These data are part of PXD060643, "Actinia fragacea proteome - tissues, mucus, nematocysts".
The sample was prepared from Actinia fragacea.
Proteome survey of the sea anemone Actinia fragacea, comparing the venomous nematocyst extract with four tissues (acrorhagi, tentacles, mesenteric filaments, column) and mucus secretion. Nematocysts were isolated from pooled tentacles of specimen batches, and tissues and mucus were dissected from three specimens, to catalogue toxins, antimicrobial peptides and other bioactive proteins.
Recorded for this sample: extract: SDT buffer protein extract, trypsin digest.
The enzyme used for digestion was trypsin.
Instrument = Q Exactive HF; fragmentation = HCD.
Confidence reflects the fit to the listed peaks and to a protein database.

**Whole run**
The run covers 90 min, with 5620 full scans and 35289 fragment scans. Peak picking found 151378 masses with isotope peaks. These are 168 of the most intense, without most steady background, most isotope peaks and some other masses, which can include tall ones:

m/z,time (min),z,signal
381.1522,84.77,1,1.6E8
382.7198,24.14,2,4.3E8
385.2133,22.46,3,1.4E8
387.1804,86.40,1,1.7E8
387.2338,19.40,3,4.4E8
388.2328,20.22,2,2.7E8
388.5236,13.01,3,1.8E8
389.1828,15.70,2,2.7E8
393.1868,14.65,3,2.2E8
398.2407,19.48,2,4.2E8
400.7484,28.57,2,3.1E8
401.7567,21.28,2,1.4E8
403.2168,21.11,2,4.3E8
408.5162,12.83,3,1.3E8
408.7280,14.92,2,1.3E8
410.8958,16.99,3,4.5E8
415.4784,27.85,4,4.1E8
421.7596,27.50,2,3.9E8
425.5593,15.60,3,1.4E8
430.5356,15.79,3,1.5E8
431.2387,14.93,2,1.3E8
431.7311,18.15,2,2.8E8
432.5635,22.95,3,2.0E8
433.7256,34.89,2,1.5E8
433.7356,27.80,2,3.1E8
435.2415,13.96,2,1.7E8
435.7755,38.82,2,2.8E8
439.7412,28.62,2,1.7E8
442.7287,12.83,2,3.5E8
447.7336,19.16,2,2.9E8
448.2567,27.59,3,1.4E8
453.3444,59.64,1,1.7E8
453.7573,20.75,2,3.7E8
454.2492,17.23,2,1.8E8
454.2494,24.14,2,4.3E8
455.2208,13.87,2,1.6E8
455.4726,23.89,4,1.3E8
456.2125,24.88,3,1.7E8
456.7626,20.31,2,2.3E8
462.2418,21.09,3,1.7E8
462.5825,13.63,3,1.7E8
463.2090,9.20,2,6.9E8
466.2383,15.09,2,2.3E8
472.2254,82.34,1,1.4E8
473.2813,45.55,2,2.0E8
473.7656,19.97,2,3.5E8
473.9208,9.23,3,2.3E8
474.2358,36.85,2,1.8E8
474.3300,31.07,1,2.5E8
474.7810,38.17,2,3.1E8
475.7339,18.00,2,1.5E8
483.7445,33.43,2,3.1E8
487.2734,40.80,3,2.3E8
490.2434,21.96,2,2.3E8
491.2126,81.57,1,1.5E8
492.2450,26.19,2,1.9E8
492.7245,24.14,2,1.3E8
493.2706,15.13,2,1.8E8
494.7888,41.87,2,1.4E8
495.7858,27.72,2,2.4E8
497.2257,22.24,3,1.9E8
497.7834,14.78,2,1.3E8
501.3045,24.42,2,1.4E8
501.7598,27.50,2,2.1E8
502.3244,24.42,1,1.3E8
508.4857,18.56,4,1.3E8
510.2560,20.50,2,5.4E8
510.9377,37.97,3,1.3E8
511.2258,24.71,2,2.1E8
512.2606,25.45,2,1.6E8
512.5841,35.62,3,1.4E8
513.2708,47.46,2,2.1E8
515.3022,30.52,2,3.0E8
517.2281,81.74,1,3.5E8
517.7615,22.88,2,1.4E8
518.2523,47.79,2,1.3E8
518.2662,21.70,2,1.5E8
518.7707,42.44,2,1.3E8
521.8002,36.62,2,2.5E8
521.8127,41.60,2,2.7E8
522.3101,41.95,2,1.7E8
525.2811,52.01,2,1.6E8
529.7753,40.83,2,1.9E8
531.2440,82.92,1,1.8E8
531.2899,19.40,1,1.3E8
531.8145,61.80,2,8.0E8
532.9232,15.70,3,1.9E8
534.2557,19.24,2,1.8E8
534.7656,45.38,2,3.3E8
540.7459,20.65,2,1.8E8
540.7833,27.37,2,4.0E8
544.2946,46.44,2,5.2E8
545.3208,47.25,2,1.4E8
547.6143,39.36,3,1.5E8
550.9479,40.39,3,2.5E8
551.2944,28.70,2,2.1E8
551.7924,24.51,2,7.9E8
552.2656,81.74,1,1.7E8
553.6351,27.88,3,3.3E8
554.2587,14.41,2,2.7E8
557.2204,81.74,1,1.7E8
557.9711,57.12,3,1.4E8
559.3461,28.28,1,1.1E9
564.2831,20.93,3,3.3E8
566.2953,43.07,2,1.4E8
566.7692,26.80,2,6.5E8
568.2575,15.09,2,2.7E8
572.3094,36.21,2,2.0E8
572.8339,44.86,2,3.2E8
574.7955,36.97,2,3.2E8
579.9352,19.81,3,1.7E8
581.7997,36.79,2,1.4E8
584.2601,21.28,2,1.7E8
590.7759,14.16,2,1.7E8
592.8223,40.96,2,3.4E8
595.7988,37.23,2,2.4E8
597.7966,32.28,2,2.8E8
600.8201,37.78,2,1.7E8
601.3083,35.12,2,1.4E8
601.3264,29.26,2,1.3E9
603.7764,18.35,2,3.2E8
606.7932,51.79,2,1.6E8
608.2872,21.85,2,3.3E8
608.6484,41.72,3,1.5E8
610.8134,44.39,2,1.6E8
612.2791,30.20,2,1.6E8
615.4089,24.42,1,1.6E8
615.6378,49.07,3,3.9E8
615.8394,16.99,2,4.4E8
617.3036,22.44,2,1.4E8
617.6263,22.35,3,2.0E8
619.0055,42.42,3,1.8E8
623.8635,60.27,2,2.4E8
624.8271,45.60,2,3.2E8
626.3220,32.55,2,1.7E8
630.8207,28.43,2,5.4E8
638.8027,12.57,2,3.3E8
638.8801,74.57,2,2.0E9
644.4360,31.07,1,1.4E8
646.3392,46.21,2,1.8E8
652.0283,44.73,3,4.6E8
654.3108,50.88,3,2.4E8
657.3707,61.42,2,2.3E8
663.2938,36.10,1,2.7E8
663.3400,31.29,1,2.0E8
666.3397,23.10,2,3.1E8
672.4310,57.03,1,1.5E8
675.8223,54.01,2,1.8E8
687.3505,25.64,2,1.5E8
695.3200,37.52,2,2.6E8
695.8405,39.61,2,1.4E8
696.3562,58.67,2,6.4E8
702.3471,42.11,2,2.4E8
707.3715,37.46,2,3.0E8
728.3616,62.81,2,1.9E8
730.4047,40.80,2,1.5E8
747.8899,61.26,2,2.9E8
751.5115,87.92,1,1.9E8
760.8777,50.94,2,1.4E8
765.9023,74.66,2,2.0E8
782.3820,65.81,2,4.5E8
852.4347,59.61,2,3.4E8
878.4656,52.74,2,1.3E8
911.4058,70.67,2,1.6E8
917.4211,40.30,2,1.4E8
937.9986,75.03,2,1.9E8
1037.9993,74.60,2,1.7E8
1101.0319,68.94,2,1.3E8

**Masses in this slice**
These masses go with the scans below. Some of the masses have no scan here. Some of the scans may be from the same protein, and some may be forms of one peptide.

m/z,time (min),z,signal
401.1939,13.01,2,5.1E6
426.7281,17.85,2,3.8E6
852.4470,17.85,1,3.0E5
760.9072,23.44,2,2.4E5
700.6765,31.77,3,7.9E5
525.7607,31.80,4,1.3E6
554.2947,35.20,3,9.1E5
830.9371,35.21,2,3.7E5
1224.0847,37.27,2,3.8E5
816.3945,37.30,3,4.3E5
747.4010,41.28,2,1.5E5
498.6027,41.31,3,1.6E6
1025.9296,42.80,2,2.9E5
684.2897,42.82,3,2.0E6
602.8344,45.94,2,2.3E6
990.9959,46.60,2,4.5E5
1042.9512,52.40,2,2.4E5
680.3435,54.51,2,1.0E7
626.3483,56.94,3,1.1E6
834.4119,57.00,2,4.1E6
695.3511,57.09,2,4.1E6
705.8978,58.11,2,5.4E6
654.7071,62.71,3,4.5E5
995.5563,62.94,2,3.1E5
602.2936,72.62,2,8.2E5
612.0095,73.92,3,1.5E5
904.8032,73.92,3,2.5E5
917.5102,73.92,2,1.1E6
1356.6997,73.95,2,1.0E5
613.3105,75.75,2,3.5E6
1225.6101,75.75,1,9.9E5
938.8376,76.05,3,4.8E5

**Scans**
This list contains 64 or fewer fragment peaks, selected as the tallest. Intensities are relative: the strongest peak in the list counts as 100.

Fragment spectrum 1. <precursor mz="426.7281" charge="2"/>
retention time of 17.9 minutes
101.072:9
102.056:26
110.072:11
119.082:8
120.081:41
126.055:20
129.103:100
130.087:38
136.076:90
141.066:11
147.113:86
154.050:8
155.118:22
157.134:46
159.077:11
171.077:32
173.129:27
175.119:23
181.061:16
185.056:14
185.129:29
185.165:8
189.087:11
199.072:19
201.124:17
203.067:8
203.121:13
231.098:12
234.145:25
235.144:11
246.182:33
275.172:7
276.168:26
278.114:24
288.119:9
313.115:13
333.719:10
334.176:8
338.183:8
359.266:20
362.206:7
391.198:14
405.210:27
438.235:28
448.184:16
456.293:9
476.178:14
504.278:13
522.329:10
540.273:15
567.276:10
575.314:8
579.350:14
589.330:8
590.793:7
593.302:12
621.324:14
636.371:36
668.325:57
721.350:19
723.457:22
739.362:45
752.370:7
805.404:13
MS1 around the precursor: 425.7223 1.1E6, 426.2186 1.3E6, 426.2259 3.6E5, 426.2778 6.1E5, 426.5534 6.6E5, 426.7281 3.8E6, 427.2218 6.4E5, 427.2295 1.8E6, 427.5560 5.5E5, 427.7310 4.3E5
Assignments: imm E 102.056 | imm F 120.081 | y1-H2O 129.103 | y1-NH3 130.087 | y1 147.113 | a2 157.134 | b2 185.129 | y2 234.145 | TEG internal 288.119 | y4 438.235 | y5 567.276 | y6 668.325 | y7-H2O 721.350 | y7 739.362
ID: IATEGFSK (98%)
Protein: 60 kDa heat shock protein, mitochondrial-like (LOC116296731, A0A6P8HZE9, Actinia tenebrosa)
Further peaks fit a co-eluting peptide: ESGGYLVK (2+, m/z 426.73): y2 246.182 | y3 359.266 | y4 522.329 | y5 579.350 | y6 636.371

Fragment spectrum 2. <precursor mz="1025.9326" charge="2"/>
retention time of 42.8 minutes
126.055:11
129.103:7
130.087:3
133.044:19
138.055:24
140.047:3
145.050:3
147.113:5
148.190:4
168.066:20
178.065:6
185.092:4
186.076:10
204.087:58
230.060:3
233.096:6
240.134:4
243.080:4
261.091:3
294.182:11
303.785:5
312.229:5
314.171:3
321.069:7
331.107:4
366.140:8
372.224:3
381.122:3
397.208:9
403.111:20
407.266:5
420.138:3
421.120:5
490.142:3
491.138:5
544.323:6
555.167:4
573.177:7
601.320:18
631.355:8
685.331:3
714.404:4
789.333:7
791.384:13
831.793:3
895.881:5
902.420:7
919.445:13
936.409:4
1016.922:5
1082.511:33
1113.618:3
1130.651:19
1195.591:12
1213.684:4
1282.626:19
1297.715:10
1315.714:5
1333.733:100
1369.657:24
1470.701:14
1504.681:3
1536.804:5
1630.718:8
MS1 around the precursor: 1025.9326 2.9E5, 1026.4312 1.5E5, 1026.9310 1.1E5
Assignments: y1-H2O 129.103 | y1-NH3 130.087 | imm C(cam) 133.044 | y1 147.113 | a2 233.096 | b2-H2O 243.080 | b2 261.091 | y2 294.182 | b3-H2O 403.111 | y3 407.266 | b3 421.120 | y4 544.323 | y5 631.355 | y11(2+) 685.331 | y6 791.384 | y14(2+) 895.881 | y7-NH3 902.420 | y7 919.445 | p-H2O(2+) 1016.922 | y8 1082.511 | y9 1195.591 | y10 1282.626 | y11 1369.657 | y12 1470.701 | y13 1630.718
ID: EMC[Carbamidomethyl]C[Carbamidomethyl]TSSIYQC[Carbamidomethyl]SHLFK (99%)
Protein: Aspartyl aminopeptidase (LOC116295452, A0A6P8HRV8, Actinia tenebrosa)

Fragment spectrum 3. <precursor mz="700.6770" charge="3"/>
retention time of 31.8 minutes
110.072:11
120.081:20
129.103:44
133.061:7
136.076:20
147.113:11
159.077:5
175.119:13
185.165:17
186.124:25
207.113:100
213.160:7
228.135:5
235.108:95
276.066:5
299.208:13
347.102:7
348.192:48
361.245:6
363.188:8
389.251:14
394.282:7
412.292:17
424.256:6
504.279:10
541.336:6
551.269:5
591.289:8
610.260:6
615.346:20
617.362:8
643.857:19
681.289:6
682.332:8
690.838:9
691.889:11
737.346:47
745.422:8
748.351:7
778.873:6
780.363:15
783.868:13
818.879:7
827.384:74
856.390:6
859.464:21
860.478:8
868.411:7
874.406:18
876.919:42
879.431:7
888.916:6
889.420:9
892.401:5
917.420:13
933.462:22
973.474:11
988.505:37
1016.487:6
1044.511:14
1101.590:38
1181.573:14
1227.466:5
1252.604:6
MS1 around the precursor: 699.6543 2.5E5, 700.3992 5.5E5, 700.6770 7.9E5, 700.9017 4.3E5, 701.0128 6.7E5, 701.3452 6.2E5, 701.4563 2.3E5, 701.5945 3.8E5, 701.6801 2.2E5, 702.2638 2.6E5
Assignments: imm H 110.072 | imm F 120.081 | y1-H2O 129.103 | imm Y 136.076 | y1 147.113 | SA internal 159.077 | LV-CO internal 185.165 | a2 207.113 | LV internal 213.160 | b2 235.108 | b3 348.192 | y3 363.188 | y10(2+) 591.289 | y12(2+) 690.838 | y6 737.346 | y13(2+) 748.351 | y14(2+) 783.868 | y15-NH3(2+) 818.879 | y15(2+) 827.384 | y7-H2O 856.390 | y16-NH3(2+) 868.411 | y7 874.406 | y16(2+) 876.919 | y17(2+) 933.462 | y8 973.474 | y9 1044.511 | y10 1181.573 | y11 1252.604
ID: SFLVSADQAHAVHPNYSEK (99%)
Protein: Aspartyl aminopeptidase (LOC116295452, A0A6P8HRV8, Actinia tenebrosa)
Further peaks fit a co-eluting peptide: IGKLENQIDTLR (2+, m/z 700.40): y1 175.119 | b3 299.208 | y3 389.251 | b4 412.292 | y4 504.279 | b5 541.336 | y5 617.362 | y6 745.422 | y7 859.464 | y8 988.505 | y9 1101.590

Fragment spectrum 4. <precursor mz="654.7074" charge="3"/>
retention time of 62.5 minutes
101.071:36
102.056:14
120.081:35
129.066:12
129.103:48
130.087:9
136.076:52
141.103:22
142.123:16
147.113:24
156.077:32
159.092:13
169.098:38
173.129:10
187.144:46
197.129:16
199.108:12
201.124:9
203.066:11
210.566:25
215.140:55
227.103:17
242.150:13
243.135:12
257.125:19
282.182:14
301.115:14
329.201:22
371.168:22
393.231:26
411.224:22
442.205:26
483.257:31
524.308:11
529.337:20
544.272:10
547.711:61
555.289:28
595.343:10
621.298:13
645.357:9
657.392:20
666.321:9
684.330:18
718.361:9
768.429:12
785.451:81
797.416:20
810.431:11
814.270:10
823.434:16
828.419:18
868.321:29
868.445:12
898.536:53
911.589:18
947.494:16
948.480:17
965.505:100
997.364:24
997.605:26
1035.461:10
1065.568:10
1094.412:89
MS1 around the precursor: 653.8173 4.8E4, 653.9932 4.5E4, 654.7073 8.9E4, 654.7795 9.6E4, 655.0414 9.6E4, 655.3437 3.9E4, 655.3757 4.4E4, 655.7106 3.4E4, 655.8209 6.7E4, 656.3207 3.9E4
Assignments: imm Q 101.071 | imm E 102.056 | y2(2+) 129.066 | y1 156.077 | y2 257.125 | PAL internal 282.182 | b6(2+) 329.201 | y3 371.168 | b7(2+) 393.231 | PALE internal 411.224 | y4 442.205 | y9(2+) 483.257 | PALEL internal 524.308 | b5 529.337 | y5 555.289 | PALELA internal 595.343 | b6 657.392 | y6-H2O 666.321 | y6 684.330 | b7-NH3 768.429 | b7 785.451 | y7 797.416 | y8 868.445 | b8 898.536 | y9-H2O 947.494 | y9-NH3 948.480 | y9 965.505 | b9 997.605
ID: KISSIQQIVPALELANTH (99%)
Protein: 60 kDa heat shock protein, mitochondrial-like (LOC116296731, A0A6P8HZE9, Actinia tenebrosa)

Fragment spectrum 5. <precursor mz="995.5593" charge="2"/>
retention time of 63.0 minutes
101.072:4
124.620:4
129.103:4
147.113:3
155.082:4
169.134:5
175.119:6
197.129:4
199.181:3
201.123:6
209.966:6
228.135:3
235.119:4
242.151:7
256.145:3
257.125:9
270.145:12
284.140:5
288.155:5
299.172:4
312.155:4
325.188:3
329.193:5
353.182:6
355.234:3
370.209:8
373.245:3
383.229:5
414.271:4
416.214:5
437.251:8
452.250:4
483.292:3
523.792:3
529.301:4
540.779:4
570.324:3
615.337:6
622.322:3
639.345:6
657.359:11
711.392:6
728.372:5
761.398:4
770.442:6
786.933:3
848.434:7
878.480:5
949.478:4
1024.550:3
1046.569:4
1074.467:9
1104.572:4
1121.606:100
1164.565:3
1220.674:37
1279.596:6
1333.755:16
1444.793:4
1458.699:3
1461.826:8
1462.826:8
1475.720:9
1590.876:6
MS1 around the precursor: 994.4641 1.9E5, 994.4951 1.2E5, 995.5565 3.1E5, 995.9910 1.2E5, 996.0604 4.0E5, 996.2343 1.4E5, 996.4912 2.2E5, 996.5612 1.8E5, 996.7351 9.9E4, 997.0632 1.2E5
Assignments: imm Q 101.072 | VP-CO internal 169.134 | y1 175.119 | VP internal 197.129 | b2 201.123 | IQ internal 242.151 | QQ internal 257.125 | b3-H2O 270.145 | b3 288.155 | LAN internal 299.172 | IQQ internal 370.209 | b4-H2O 383.229 | SSIQ internal 416.214 | IQQI internal 483.292 | b5 529.301 | b6-H2O 639.345 | b6 657.359 | y6 711.392 | b7 770.442 | y14-NH3(2+) 786.933 | y9 1024.550 | y10-NH3 1104.572 | y10 1121.606 | y11 1220.674 | y12 1333.755 | y13-NH3 1444.793 | y13 1461.826 | y13 iso1 1462.826
ID: ISSIQQIVPALELANTHR (99%)
Protein: 60 kDa heat shock protein, mitochondrial-like (LOC116296731, A0A6P8HZE9, Actinia tenebrosa)

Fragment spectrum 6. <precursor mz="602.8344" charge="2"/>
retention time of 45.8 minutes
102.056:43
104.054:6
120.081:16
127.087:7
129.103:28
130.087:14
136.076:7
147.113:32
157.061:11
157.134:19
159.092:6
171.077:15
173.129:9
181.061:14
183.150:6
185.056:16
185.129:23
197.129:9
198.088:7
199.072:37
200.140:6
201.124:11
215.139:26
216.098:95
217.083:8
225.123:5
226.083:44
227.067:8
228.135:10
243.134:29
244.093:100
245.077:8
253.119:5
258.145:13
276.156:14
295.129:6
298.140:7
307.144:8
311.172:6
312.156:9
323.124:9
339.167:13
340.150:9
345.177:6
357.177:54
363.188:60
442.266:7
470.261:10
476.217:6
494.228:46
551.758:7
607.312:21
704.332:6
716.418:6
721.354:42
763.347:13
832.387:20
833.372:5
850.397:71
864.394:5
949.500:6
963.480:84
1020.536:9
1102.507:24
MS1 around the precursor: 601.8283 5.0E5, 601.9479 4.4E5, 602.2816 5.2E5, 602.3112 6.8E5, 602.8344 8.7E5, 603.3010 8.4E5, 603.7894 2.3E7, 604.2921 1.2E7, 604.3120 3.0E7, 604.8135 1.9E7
Assignments: imm E 102.056 | imm F 120.081 | y1-H2O 129.103 | y1-NH3 130.087 | y1 147.113 | a2 157.134 | b2 185.129 | y2-H2O 258.145 | y2 276.156 | y8 949.500 | y9 1020.536
ID: IAAGFQELVEK (75%)
Protein: Aspartyl aminopeptidase (LOC116295452, A0A6P8HRV8, Actinia tenebrosa), if the peptide is right

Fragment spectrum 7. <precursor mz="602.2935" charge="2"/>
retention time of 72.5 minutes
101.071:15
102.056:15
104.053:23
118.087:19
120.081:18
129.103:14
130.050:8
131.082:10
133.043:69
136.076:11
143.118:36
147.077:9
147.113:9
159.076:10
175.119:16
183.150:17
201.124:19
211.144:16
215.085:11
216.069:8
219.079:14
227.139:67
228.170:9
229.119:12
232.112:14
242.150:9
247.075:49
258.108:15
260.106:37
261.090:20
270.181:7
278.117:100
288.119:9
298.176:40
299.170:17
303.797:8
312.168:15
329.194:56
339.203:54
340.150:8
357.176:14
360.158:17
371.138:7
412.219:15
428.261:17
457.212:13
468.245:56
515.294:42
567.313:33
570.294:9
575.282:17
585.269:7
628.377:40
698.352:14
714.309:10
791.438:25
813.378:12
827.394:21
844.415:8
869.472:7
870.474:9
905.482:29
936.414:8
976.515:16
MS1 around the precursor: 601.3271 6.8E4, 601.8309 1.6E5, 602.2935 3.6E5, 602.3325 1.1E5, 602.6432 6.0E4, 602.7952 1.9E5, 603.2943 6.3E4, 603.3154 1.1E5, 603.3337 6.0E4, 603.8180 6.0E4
Assignments: imm Q 101.071 | imm E 102.056 | imm M 104.053 | y1 118.087 | imm C(cam) 133.043 | a2 219.079 | b2 247.075 | y2-H2O 260.106 | y2 278.117 | PLQ internal 339.203 | QEV internal 357.176 | b3 360.158 | b4 457.212 | PLQE internal 468.245 | PLQEV internal 567.313 | b5 570.294 | b6 698.352 | b7 827.394 | y7 844.415
ID: MDIPLQEVC[Carbamidomethyl]V (99%)
Protein: Aspartyl aminopeptidase (LOC116295452, A0A6P8HRV8, Actinia tenebrosa)

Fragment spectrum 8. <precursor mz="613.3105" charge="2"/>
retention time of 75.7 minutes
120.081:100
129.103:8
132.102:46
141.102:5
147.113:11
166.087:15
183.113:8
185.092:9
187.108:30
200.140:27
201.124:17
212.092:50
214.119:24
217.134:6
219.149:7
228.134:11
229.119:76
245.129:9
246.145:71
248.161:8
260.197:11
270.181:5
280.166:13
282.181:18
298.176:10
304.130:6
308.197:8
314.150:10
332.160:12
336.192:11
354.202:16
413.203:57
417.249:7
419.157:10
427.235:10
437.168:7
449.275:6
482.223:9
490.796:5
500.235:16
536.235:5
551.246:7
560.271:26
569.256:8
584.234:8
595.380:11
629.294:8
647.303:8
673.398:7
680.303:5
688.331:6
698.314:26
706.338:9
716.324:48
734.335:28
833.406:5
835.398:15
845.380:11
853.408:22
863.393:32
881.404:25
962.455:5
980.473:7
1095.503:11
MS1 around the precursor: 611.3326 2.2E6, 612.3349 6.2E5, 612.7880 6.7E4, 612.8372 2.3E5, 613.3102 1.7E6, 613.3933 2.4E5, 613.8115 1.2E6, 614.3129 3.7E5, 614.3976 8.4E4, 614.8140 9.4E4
Assignments: imm F 120.081 | y1 132.102 | SI-H2O internal 183.113 | PS internal 185.092 | SI internal 201.124 | VN internal 214.119 | a2 217.134 | y2-H2O 228.134 | y2-NH3 229.119 | b2 245.129 | y2 246.145 | PSI-H2O internal 280.166 | PSI internal 298.176 | b3-H2O 314.150 | b3 332.160 | PSID internal 413.203 | b4-H2O 427.235 | DSSF internal 437.168 | PSIDS internal 500.235 | b5 560.271 | b6-H2O 629.294 | b6 647.303 | a7 706.338 | b7-H2O 716.324 | b7 734.335 | a8 853.408 | b8-H2O 863.393 | b8 881.404 | b9-H2O 962.455 | b9 980.473
ID: FPSIDSSFVNI (98%)
Protein: Aspartyl aminopeptidase (LOC116295452, A0A6P8HRV8, Actinia tenebrosa)

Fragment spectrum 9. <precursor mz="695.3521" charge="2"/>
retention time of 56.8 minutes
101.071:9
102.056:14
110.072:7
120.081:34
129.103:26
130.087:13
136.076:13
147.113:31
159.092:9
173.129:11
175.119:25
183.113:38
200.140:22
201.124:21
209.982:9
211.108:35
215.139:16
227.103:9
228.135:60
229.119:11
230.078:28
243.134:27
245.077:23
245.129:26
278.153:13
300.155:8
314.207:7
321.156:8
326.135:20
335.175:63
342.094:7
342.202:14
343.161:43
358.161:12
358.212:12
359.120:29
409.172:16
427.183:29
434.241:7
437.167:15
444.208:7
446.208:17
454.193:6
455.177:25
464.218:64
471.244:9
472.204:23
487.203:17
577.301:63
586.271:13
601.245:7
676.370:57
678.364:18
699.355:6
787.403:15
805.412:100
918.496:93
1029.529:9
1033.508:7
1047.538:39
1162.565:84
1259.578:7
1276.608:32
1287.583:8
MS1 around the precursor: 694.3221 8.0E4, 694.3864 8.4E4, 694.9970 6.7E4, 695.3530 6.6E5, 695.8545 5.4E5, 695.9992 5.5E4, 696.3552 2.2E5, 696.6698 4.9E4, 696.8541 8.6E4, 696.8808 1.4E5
Assignments: imm E 102.056 | y1-H2O 129.103 | y1-NH3 130.087 | y1 147.113 | a2 200.140 | EV-CO internal 201.124 | b2-NH3 211.108 | EL-CO internal 215.139 | b2 228.135 | EV internal 229.119 | ND internal 230.078 | EL internal 243.134 | DE internal 245.077 | y2 278.153 | IEG internal 300.155 | b3-NH3 326.135 | y3 335.175 | LEV internal 342.202 | b3 343.161 | DEL internal 358.161 | NDE internal 359.120 | a4 444.208 | y4-H2O 446.208 | b4-H2O 454.193 | b4-NH3 455.177 | y4 464.218 | ELEV internal 471.244 | b4 472.204 | DELE internal 487.203 | y5 577.301 | y6 676.370 | y7-H2O 787.403 | y7 805.412 | y8 918.496 | y9-H2O 1029.529 | y9 1047.538 | y10 1162.565 | y11-NH3 1259.578 | y11 1276.608
ID: LNDELEVIEGMK (99%)
Protein: 60 kDa heat shock protein, mitochondrial-like (LOC116296731, A0A6P8HZE9, Actinia tenebrosa)

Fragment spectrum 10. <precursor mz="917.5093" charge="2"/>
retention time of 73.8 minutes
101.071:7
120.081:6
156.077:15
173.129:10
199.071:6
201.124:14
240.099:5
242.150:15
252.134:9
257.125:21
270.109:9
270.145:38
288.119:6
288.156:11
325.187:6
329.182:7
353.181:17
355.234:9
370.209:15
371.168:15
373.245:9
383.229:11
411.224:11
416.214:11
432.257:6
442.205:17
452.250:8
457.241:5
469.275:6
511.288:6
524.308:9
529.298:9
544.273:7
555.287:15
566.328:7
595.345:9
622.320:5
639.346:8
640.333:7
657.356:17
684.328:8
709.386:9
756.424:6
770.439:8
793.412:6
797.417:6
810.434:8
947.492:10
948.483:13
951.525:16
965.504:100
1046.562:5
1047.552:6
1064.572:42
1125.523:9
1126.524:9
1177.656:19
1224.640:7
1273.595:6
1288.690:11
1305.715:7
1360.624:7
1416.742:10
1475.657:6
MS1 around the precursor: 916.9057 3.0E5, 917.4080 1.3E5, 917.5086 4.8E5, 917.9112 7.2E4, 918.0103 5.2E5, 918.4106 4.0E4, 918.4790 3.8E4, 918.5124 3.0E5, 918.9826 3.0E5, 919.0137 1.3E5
Relative to scan 4, the neutral mass is about 128.10 Da lighter. The peaks in common include that scan's y1, y2, y3, y4, y5, y6, y7 and y9. Shifted by that mass: that scan's b6 to 529.298 (b5 here), b7 to 657.356 (b6 here), b8 to 770.439 (b7 here).
Assignments: imm Q 101.071 | y1 156.077 | a2 173.129 | b2 201.124 | IQ internal 242.150 | y2 257.125 | b3-H2O 270.145 | b3 288.156 | SIQ internal 329.182 | IQQ internal 370.209 | y3 371.168 | b4-H2O 383.229 | PALE internal 411.224 | SSIQ internal 416.214 | y4 442.205 | SIQQ internal 457.241 | QQIV internal 469.275 | b5-H2O 511.288 | PALEL internal 524.308 | b5 529.298 | y5 555.287 | PALELA internal 595.345 | b6-H2O 639.346 | b6-NH3 640.333 | b6 657.356 | y6 684.328 | b7 770.439 | y7 797.417 | y9-H2O 947.492 | y9-NH3 948.483 | y9 965.504 | y10-H2O 1046.562 | y10-NH3 1047.552 | y10 1064.572 | y11 1177.656 | y12-NH3 1288.690 | y12 1305.715 | y13-NH3 1416.742
ID: ISSIQQIVPALELANTH (99%)
Protein: 60 kDa heat shock protein, mitochondrial-like (LOC116296731, A0A6P8HZE9, Actinia tenebrosa)

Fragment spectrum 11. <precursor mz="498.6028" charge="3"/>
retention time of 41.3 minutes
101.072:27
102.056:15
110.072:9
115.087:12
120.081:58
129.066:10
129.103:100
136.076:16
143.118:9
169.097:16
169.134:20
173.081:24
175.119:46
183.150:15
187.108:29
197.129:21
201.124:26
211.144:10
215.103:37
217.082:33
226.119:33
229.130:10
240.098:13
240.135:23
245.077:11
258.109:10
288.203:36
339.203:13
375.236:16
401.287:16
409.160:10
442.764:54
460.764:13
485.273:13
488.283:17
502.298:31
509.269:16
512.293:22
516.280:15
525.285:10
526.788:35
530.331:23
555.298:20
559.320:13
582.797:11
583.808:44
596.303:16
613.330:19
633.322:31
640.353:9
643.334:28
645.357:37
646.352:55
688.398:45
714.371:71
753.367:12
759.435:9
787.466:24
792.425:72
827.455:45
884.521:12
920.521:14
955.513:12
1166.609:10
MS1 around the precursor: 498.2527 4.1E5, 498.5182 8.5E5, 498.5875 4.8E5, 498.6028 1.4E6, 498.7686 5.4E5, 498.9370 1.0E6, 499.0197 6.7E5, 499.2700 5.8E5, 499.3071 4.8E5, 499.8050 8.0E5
Assignments: imm Q 101.072 | imm H 110.072 | y1 175.119 | a2 187.108 | b2 215.103 | y2 288.203 | PQL internal 339.203 | y3 375.236 | y4 512.293 | y9(2+) 526.788 | y10(2+) 555.298 | y11(2+) 583.808 | y12(2+) 640.353 | y5 643.334 | y6 714.371 | y7 827.455 | y8 955.513 | y11 1166.609
ID: VDIGGPQLAMHSIR (99%)
Protein: Aspartyl aminopeptidase (LOC116295452, A0A6P8HRV8, Actinia tenebrosa)

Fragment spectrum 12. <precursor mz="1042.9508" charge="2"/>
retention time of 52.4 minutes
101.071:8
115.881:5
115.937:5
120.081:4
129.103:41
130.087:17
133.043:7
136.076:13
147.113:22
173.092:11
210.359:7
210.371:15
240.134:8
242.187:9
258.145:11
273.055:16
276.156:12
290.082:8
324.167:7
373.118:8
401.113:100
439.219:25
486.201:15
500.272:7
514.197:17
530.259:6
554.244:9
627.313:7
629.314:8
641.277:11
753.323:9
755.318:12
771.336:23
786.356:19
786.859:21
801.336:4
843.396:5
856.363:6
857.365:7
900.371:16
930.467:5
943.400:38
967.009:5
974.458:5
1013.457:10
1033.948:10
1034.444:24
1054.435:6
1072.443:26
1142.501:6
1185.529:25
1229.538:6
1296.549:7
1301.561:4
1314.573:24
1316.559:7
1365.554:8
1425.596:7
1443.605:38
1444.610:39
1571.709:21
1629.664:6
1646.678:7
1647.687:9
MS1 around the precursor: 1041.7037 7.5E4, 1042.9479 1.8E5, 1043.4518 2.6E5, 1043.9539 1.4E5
Assignments: imm Q 101.071 | y1-H2O 129.103 | y1-NH3 130.087 | imm Y 136.076 | y1 147.113 | IK internal 242.187 | y2-H2O 258.145 | b2 273.055 | y2 276.156 | a3 373.118 | b3 401.113 | y3 439.219 | a4 486.201 | IKEE internal 500.272 | b4 514.197 | y4 554.244 | y5 641.277 | b6-H2O 753.323 | y6 755.318 | b6 771.336 | y13(2+) 786.356 | y13(2+) iso1 786.859 | y7 856.363 | b7 900.371 | y8 943.400 | b8 1013.457 | p-H2O(2+) 1033.948 | p-NH3(2+) 1034.444 | y9-H2O 1054.435 | y9 1072.443 | b9 1142.501 | y10 1185.529 | b10 1229.538 | y11-H2O 1296.549 | y11 1314.573 | y12-H2O 1425.596 | y12 1443.605 | b12 1444.610 | y13 1571.709 | b14-NH3 1629.664 | b14 1646.678 | b14 iso1 1647.687
ID: C[Pyro-carbamidomethyl]EQIKEELESTNSDYEK (75%)
Protein: 60 kDa heat shock protein, mitochondrial-like (LOC116296731, A0A6P8HZE9, Actinia tenebrosa), if the peptide is right

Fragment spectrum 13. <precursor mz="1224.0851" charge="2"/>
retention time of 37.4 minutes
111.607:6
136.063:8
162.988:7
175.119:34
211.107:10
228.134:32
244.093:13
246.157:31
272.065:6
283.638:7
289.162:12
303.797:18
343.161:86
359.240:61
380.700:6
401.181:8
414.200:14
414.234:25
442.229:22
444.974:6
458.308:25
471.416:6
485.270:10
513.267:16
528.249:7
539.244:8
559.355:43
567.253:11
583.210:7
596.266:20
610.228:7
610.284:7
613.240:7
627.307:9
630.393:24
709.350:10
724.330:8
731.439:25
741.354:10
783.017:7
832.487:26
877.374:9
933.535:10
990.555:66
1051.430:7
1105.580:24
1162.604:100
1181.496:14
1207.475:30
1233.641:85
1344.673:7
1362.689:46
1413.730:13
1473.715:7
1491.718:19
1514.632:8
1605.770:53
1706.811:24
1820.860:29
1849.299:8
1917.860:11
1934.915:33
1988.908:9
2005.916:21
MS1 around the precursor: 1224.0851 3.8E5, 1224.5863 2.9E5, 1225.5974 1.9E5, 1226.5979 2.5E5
Assignments: y1 175.119 | b2-NH3 211.107 | b2 228.134 | QD internal 244.093 | y2 246.157 | b3 343.161 | y3 359.240 | QDVA internal 414.200 | a4 414.234 | b4 442.229 | y4 458.308 | a5 485.270 | b5 513.267 | y5 559.355 | b6-NH3 610.284 | b6 627.307 | y6 630.393 | b7-NH3 724.330 | y7 731.439 | b7 741.354 | y8 832.487 | y9 933.535 | y10 990.555 | y11 1105.580 | y12 1162.604 | y13 1233.641 | y14-H2O 1344.673 | y14 1362.689 | y15-H2O 1473.715 | y15 1491.718 | b15 1514.632 | y16 1605.770 | y17 1706.811 | y18 1820.860 | y19-NH3 1917.860 | y19 1934.915 | y20-NH3 1988.908
ID: VQDVANNTNEEAGDGTTTATVLAR (99%)
Protein: 60 kDa heat shock protein, mitochondrial-like (LOC116296731, A0A6P8HZE9, Actinia tenebrosa)

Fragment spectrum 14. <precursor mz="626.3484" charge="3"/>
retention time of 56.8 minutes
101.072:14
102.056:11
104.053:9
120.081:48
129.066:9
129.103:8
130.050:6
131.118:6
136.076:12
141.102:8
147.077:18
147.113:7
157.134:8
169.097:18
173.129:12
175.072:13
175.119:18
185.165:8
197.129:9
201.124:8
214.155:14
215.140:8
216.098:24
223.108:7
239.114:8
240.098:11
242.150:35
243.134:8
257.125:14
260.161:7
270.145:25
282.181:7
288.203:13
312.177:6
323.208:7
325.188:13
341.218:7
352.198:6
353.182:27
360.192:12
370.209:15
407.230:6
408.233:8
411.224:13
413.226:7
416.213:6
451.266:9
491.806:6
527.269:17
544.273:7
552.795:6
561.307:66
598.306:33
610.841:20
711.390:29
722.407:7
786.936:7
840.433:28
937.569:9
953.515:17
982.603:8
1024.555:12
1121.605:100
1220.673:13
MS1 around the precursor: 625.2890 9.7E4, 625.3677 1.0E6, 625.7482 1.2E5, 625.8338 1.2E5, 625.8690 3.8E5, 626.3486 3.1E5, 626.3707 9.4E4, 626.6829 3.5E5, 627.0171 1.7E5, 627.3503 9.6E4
Relative to scan 5, the neutral mass is about 113.08 Da lighter. The peaks in common include that scan's y1, y6, y9, y10 and y11. Moved by the same mass: scan 5's b3 to 175.072 (b2 here), b5 to 416.213 (b4 here), b6 to 544.273 (b5 here).
Assignments: imm Q 101.072 | imm E 102.056 | PA-CO internal 141.102 | a2 147.077 | PA internal 169.097 | SI-CO internal 173.129 | b2 175.072 | y1 175.119 | VP internal 197.129 | SI internal 201.124 | IQ-CO internal 214.155 | LE-CO internal 215.140 | NT internal 216.098 | TH internal 239.114 | IQ internal 242.150 | LE internal 243.134 | QQ internal 257.125 | a3 260.161 | b3-H2O 270.145 | PAL internal 282.181 | y2 312.177 | QIV internal 341.218 | IQQ internal 370.209 | PALE internal 411.224 | y3 413.226 | b4 416.213 | y4 527.269 | b5 544.273 | y10-NH3(2+) 552.795 | y10(2+) 561.307 | y5 598.306 | y11(2+) 610.841 | y6 711.390 | y13-H2O(2+) 722.407 | y14-NH3(2+) 786.936 | y7 840.433 | y8 953.515 | y9 1024.555 | y10 1121.605 | y11 1220.673
ID: SSIQQIVPALELANTHR (99%)
Protein: 60 kDa heat shock protein, mitochondrial-like (LOC116296731, A0A6P8HZE9, Actinia tenebrosa)

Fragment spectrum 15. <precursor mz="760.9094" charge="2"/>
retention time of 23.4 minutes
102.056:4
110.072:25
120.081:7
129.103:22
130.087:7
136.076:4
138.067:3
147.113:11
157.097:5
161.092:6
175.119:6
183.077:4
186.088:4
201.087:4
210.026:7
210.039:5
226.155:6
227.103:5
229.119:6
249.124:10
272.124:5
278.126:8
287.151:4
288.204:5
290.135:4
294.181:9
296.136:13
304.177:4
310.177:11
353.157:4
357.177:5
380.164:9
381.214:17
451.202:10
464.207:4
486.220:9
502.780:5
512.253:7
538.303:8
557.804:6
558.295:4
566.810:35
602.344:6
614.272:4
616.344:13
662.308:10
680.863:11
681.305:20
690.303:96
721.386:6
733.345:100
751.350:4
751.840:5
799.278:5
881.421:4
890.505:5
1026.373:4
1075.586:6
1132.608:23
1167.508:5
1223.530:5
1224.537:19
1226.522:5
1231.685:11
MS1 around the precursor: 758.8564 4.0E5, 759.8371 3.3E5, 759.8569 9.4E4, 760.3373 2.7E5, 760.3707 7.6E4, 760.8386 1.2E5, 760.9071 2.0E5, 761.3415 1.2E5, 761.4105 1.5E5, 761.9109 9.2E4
Assignments: imm E 102.056 | imm H 110.072 | y2 161.092 | b2 226.155 | y3-H2O 272.124 | y3 290.135 | AGVE internal 357.177 | b9(2+) 502.780 | b10(2+) 538.303 | b11-H2O(2+) 557.804 | b11-NH3(2+) 558.295 | b11(2+) 566.810 | y7-NH3 614.272 | b12(2+) 616.344 | b13(2+) 680.863 | b8 890.505 | b10 1075.586 | b11 1132.608 | b12 1231.685
ID: KPLHTIAENAGVEAA (99%)
Protein: 60 kDa heat shock protein, mitochondrial-like (LOC116296731, A0A6P8HZE9, Actinia tenebrosa)

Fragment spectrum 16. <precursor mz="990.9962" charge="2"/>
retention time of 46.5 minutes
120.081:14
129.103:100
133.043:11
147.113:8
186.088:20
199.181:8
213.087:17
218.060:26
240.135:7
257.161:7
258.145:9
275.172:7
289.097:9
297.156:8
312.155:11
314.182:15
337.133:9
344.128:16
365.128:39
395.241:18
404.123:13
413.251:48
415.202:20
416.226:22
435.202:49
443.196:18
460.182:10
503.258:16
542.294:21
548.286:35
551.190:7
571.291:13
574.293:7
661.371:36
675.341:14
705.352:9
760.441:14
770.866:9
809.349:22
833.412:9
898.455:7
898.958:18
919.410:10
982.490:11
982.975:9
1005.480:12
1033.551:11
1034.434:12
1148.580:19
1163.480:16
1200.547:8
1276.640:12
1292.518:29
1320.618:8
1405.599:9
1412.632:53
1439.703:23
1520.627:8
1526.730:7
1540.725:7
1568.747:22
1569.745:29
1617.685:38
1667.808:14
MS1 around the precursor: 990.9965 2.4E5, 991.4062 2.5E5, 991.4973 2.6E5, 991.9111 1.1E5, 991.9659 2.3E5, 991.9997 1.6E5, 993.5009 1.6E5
Assignments: y1-H2O 129.103 | imm C(cam) 133.043 | y1 147.113 | b2 186.088 | y2-H2O 257.161 | y2-NH3 258.145 | y2 275.172 | b3-NH3 297.156 | b3 314.182 | b4-H2O 395.241 | QDC[Carbamidomethyl] internal 404.123 | b4 413.251 | y3 435.202 | b5 542.294 | y4 548.286 | y5 661.371 | b6 705.352 | y6 760.441 | b7 833.412 | y14(2+) 898.455 | p-NH3(2+) 982.490 | y8 1033.551 | y9 1148.580 | y10 1276.640 | b11 1320.618 | y11 1439.703 | y12 1568.747 | y12 iso1 1569.745 | y13 1667.808
ID: GQKVEYQDC[Carbamidomethyl]LVLLC[Carbamidomethyl]QK (99%)
Protein: 60 kDa heat shock protein, mitochondrial-like (LOC116296731, A0A6P8HZE9, Actinia tenebrosa)

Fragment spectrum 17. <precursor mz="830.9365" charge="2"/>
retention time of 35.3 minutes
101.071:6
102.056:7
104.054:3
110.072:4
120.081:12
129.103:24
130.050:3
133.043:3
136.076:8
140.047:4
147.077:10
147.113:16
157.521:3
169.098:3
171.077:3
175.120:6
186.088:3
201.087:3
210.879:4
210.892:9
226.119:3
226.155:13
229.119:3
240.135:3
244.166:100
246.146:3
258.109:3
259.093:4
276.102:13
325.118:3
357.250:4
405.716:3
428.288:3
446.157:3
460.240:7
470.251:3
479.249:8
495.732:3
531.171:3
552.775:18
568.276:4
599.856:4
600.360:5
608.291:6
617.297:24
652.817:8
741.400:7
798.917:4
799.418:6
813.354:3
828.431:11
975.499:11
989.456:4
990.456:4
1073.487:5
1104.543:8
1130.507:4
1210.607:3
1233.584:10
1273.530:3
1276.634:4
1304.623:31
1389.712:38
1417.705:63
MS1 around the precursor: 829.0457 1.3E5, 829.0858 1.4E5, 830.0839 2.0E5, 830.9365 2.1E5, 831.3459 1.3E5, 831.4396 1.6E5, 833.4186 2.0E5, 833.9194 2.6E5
Assignments: imm E 102.056 | imm F 120.081 | y1-H2O 129.103 | y1 147.113 | AGG internal 186.088 | EA internal 201.087 | y2-H2O 226.155 | y2 244.166 | EE internal 259.093 | y3 357.250 | b10-H2O(2+) 405.716 | y4 428.288 | b11-H2O(2+) 479.249 | b12(2+) 552.775 | b13-H2O(2+) 608.291 | b13(2+) 617.297 | b14(2+) 652.817 | b9 741.400 | b10 828.431 | b11 975.499 | b12 1104.543 | b13 1233.584 | a14 1276.634 | b14 1304.623 | a15 1389.712 | b15 1417.705
ID: RLAAGGGSASFEEAIPK (95%)
Protein: Aspartyl aminopeptidase (LOC116295452, A0A6P8HRV8, Actinia tenebrosa)

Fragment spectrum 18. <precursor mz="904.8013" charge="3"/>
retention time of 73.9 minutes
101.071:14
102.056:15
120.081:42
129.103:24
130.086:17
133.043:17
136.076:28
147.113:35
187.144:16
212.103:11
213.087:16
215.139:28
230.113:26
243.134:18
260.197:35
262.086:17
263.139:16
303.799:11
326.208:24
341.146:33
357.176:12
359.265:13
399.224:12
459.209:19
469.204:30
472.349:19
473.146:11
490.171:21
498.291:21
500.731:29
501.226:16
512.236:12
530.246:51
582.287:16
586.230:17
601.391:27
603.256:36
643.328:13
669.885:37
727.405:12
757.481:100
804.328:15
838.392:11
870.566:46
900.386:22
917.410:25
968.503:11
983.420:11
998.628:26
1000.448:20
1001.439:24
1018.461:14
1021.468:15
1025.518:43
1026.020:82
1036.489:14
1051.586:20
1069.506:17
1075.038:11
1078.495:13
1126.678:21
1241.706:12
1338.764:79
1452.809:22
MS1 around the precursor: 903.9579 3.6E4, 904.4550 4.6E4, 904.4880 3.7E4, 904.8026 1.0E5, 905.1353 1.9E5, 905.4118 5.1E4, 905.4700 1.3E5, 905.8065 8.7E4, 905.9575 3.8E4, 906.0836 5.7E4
Assignments: imm Q 101.071 | imm E 102.056 | y1-H2O 129.103 | y1-NH3 130.086 | a1 133.043 | y1 147.113 | y2 260.197 | b2 262.086 | PDQ internal 341.146 | y3 359.265 | IGVE internal 399.224 | PDQQ internal 469.204 | y4 472.349 | b4-NH3 473.146 | b4 490.171 | PDQQI internal 582.287 | b5-NH3 586.230 | y5 601.391 | b5 603.256 | y12(2+) 669.885 | y7 757.481 | y8 870.566 | y9 998.628 | y10 1126.678 | y11 1241.706 | y12 1338.764 | y13 1452.809
ID: C[Carbamidomethyl]TNNLTNLTLDNPDQQIGVELVIK (99%)
Protein: 60 kDa heat shock protein, mitochondrial-like (LOC116296731, A0A6P8HZE9, Actinia tenebrosa)

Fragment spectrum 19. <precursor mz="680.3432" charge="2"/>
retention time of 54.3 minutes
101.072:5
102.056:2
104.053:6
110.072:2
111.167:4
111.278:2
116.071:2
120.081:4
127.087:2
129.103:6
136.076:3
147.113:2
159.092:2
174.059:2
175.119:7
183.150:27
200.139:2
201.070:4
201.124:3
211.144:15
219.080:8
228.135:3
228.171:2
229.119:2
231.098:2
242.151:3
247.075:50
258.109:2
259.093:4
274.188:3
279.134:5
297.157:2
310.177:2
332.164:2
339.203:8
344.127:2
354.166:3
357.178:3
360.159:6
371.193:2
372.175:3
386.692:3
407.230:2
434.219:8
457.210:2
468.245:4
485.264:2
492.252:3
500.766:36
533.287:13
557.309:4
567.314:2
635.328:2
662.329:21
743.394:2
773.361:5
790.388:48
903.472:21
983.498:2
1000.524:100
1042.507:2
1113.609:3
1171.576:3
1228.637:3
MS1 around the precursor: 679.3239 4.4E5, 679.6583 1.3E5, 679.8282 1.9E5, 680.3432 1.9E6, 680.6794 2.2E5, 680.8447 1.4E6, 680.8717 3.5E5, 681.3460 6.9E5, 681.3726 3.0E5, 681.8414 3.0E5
Against scan 7, the neutral mass is about 156.10 Da heavier. Shared peaks include scan 7's b2, b3 and b4. Moved by the same mass: scan 7's y1 to 274.188 (y2 here), y2 to 434.219 (y3 here), y7 to 1000.524 (y8 here).
Assignments: imm Q 101.072 | imm E 102.056 | imm M 104.053 | y1 175.119 | IP-CO internal 183.150 | DI-CO internal 201.124 | IP internal 211.144 | a2 219.080 | DI internal 229.119 | LQ internal 242.151 | b2 247.075 | QE internal 258.109 | y2 274.188 | a3 332.164 | PLQ internal 339.203 | QEV internal 357.178 | b3 360.159 | LQE internal 371.193 | y6-H2O(2+) 386.692 | y3 434.219 | b4 457.210 | PLQE internal 468.245 | y8-NH3(2+) 492.252 | y8(2+) 500.766 | y4 533.287 | y9(2+) 557.309 | PLQEV internal 567.314 | y5 662.329 | y6-NH3 773.361 | y6 790.388 | y7 903.472 | y8-NH3 983.498 | y8 1000.524 | y9 1113.609 | y10 1228.637
ID: MDIPLQEVC[Carbamidomethyl]VR (99%)
Protein: Aspartyl aminopeptidase (LOC116295452, A0A6P8HRV8, Actinia tenebrosa)

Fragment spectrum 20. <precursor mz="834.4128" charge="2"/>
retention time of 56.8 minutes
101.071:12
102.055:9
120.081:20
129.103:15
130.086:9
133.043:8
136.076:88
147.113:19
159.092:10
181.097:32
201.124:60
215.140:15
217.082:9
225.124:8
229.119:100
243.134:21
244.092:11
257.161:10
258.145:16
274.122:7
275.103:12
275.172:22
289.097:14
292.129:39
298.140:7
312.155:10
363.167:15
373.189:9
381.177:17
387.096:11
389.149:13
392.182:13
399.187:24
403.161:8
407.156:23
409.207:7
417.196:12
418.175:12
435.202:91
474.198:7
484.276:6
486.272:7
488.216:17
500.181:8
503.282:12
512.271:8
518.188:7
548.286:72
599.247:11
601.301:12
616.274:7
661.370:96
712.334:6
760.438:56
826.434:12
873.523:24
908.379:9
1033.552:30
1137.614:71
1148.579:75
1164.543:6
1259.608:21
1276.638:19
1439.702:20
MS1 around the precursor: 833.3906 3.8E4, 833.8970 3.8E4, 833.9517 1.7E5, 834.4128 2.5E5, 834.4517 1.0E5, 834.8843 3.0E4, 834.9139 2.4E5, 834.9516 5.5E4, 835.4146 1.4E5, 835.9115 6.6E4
Compared with scan 16, the neutral mass is about 313.17 Da lighter. Recurring here: that scan's y3, y4, y5, y6, y8, y9, y10 and y11. Moved by the same mass: scan 16's b6 to 392.182 (b3 here).
Assignments: imm Q 101.071 | imm E 102.055 | y1-H2O 129.103 | y1-NH3 130.086 | imm C(cam) 133.043 | imm Y 136.076 | y1 147.113 | a2 201.124 | b2 229.119 | QD internal 244.092 | y2-H2O 257.161 | y2-NH3 258.145 | C[Carbamidomethyl]L internal 274.122 | y2 275.172 | C[Carbamidomethyl]Q internal 289.097 | YQ internal 292.129 | C[Carbamidomethyl]LV internal 373.189 | DC[Carbamidomethyl]L internal 389.149 | b3 392.182 | YQD internal 407.156 | y3-NH3 418.175 | y3 435.202 | C[Carbamidomethyl]LVL internal 486.272 | DC[Carbamidomethyl]LV internal 488.216 | y4 548.286 | y5 661.370 | y6 760.438 | y7 873.523 | b7 908.379 | y8 1033.552 | y9 1148.579 | y10-NH3 1259.608 | y10 1276.638 | y11 1439.702
ID: VEYQDC[Carbamidomethyl]LVLLC[Carbamidomethyl]QK (99%)
Protein: 60 kDa heat shock protein, mitochondrial-like (LOC116296731, A0A6P8HZE9, Actinia tenebrosa)

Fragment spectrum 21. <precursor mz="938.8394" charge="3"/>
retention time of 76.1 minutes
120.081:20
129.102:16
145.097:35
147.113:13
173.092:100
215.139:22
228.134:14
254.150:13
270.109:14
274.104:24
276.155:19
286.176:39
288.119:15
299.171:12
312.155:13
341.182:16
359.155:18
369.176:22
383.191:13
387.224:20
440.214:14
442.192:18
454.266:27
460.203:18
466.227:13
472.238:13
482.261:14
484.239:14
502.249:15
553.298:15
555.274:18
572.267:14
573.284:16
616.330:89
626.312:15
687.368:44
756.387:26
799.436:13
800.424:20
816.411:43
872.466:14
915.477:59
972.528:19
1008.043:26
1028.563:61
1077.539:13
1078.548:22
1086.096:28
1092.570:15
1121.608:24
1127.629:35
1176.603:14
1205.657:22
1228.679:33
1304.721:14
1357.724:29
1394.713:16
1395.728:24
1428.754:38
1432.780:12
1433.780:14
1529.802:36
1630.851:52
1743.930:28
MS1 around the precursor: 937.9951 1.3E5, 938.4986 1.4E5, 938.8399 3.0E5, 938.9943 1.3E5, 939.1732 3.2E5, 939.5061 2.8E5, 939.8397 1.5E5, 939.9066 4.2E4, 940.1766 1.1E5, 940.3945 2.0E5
Assignments: y1-H2O 129.102 | a2 145.097 | y1 147.113 | b2 173.092 | IT internal 215.139 | AGV internal 228.134 | TDA-H2O internal 270.109 | y2 276.155 | b3 286.176 | TDA internal 288.119 | AAGV internal 299.171 | PKD internal 341.182 | TDAA internal 359.155 | b4 387.224 | b5-H2O 484.239 | b5 502.249 | b6-H2O 555.274 | b6 573.284 | y5 616.330 | b7-H2O 626.312 | y6 687.368 | b9 800.424 | y7 816.411 | y16(2+) 872.466 | y8 915.477 | y18(2+) 972.528 | y19(2+) 1008.043 | y9 1028.563 | y21(2+) 1086.096 | y22(2+) 1121.608 | y10 1127.629 | y11 1228.679 | y12 1357.724 | y13 1428.754 | y14 1529.802 | y15 1630.851 | y16 1743.930
ID: TAITDAAGVASLLTTAETVIVEAPKDEK (99%)
Protein: 60 kDa heat shock protein, mitochondrial-like (LOC116296731, A0A6P8HZE9, Actinia tenebrosa)

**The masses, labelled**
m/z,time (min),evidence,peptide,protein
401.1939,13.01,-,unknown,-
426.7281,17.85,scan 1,IATEGFSK,"60 kDa heat shock protein, mitochondrial-like (A0A6P8HZE9)"
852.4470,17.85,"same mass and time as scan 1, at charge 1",IATEGFSK,"60 kDa heat shock protein, mitochondrial-like (A0A6P8HZE9)"
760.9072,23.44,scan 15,KPLHTIAENAGVEAA,"60 kDa heat shock protein, mitochondrial-like (A0A6P8HZE9)"
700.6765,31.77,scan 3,SFLVSADQAHAVHPNYSEK,Aspartyl aminopeptidase (A0A6P8HRV8)
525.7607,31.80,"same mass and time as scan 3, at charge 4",SFLVSADQAHAVHPNYSEK,Aspartyl aminopeptidase (A0A6P8HRV8)
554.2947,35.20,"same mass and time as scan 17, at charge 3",RLAAGGGSASFEEAIPK,Aspartyl aminopeptidase (A0A6P8HRV8)
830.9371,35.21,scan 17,RLAAGGGSASFEEAIPK,Aspartyl aminopeptidase (A0A6P8HRV8)
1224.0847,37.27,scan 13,VQDVANNTNEEAGDGTTTATVLAR,"60 kDa heat shock protein, mitochondrial-like (A0A6P8HZE9)"
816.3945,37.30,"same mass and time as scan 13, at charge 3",VQDVANNTNEEAGDGTTTATVLAR,"60 kDa heat shock protein, mitochondrial-like (A0A6P8HZE9)"
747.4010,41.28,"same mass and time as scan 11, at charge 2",VDIGGPQLAMHSIR,Aspartyl aminopeptidase (A0A6P8HRV8)
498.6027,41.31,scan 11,VDIGGPQLAMHSIR,Aspartyl aminopeptidase (A0A6P8HRV8)
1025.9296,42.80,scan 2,EMC[Carbamidomethyl]C[Carbamidomethyl]TSSIYQC[Carbamidomethyl]SHLFK,Aspartyl aminopeptidase (A0A6P8HRV8)
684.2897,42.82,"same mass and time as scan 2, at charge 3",EMC[Carbamidomethyl]C[Carbamidomethyl]TSSIYQC[Carbamidomethyl]SHLFK,Aspartyl aminopeptidase (A0A6P8HRV8)
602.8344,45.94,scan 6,IAAGFQELVEK (uncertain),"Aspartyl aminopeptidase (A0A6P8HRV8), if the peptide is right"
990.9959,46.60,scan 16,GQKVEYQDC[Carbamidomethyl]LVLLC[Carbamidomethyl]QK,"60 kDa heat shock protein, mitochondrial-like (A0A6P8HZE9)"
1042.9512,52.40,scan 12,C[Pyro-carbamidomethyl]EQIKEELESTNSDYEK (uncertain),"60 kDa heat shock protein, mitochondrial-like (A0A6P8HZE9), if the peptide is right"
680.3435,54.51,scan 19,MDIPLQEVC[Carbamidomethyl]VR,Aspartyl aminopeptidase (A0A6P8HRV8)
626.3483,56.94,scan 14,SSIQQIVPALELANTHR,"60 kDa heat shock protein, mitochondrial-like (A0A6P8HZE9)"
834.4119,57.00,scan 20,VEYQDC[Carbamidomethyl]LVLLC[Carbamidomethyl]QK,"60 kDa heat shock protein, mitochondrial-like (A0A6P8HZE9)"
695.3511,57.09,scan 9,LNDELEVIEGMK,"60 kDa heat shock protein, mitochondrial-like (A0A6P8HZE9)"
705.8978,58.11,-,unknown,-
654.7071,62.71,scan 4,KISSIQQIVPALELANTH,"60 kDa heat shock protein, mitochondrial-like (A0A6P8HZE9)"
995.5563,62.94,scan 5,ISSIQQIVPALELANTHR,"60 kDa heat shock protein, mitochondrial-like (A0A6P8HZE9)"
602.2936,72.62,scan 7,MDIPLQEVC[Carbamidomethyl]V,Aspartyl aminopeptidase (A0A6P8HRV8)
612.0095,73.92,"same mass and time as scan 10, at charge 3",ISSIQQIVPALELANTH,"60 kDa heat shock protein, mitochondrial-like (A0A6P8HZE9)"
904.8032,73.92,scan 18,C[Carbamidomethyl]TNNLTNLTLDNPDQQIGVELVIK,"60 kDa heat shock protein, mitochondrial-like (A0A6P8HZE9)"
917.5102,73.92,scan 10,ISSIQQIVPALELANTH,"60 kDa heat shock protein, mitochondrial-like (A0A6P8HZE9)"
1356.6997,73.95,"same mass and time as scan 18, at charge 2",C[Carbamidomethyl]TNNLTNLTLDNPDQQIGVELVIK,"60 kDa heat shock protein, mitochondrial-like (A0A6P8HZE9)"
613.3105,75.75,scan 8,FPSIDSSFVNI,Aspartyl aminopeptidase (A0A6P8HRV8)
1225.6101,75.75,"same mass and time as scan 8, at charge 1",FPSIDSSFVNI,Aspartyl aminopeptidase (A0A6P8HRV8)
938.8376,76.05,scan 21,TAITDAAGVASLLTTAETVIVEAPKDEK,"60 kDa heat shock protein, mitochondrial-like (A0A6P8HZE9)"

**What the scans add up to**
- Scans 1, 4, 5, 9, 10, 13, 14, 15, 16, 18, 20 and 21: 12 peptides of 60 kDa heat shock protein, mitochondrial-like (LOC116296731, A0A6P8HZE9, Actinia tenebrosa). These scans cover residues 107-130, 132-139, 216-227, 243-277, 456-479, 483-497 and 536-563 of its 585 residues. Scan 12 may belong here too.
- Scans 2, 3, 7, 8, 11, 17 and 19: 7 peptides of Aspartyl aminopeptidase (LOC116295452, A0A6P8HRV8, Actinia tenebrosa). These scans cover residues 327-362, 402-412, 434-463 and 469-479 of its 479 residues. Scan 6 may belong here too.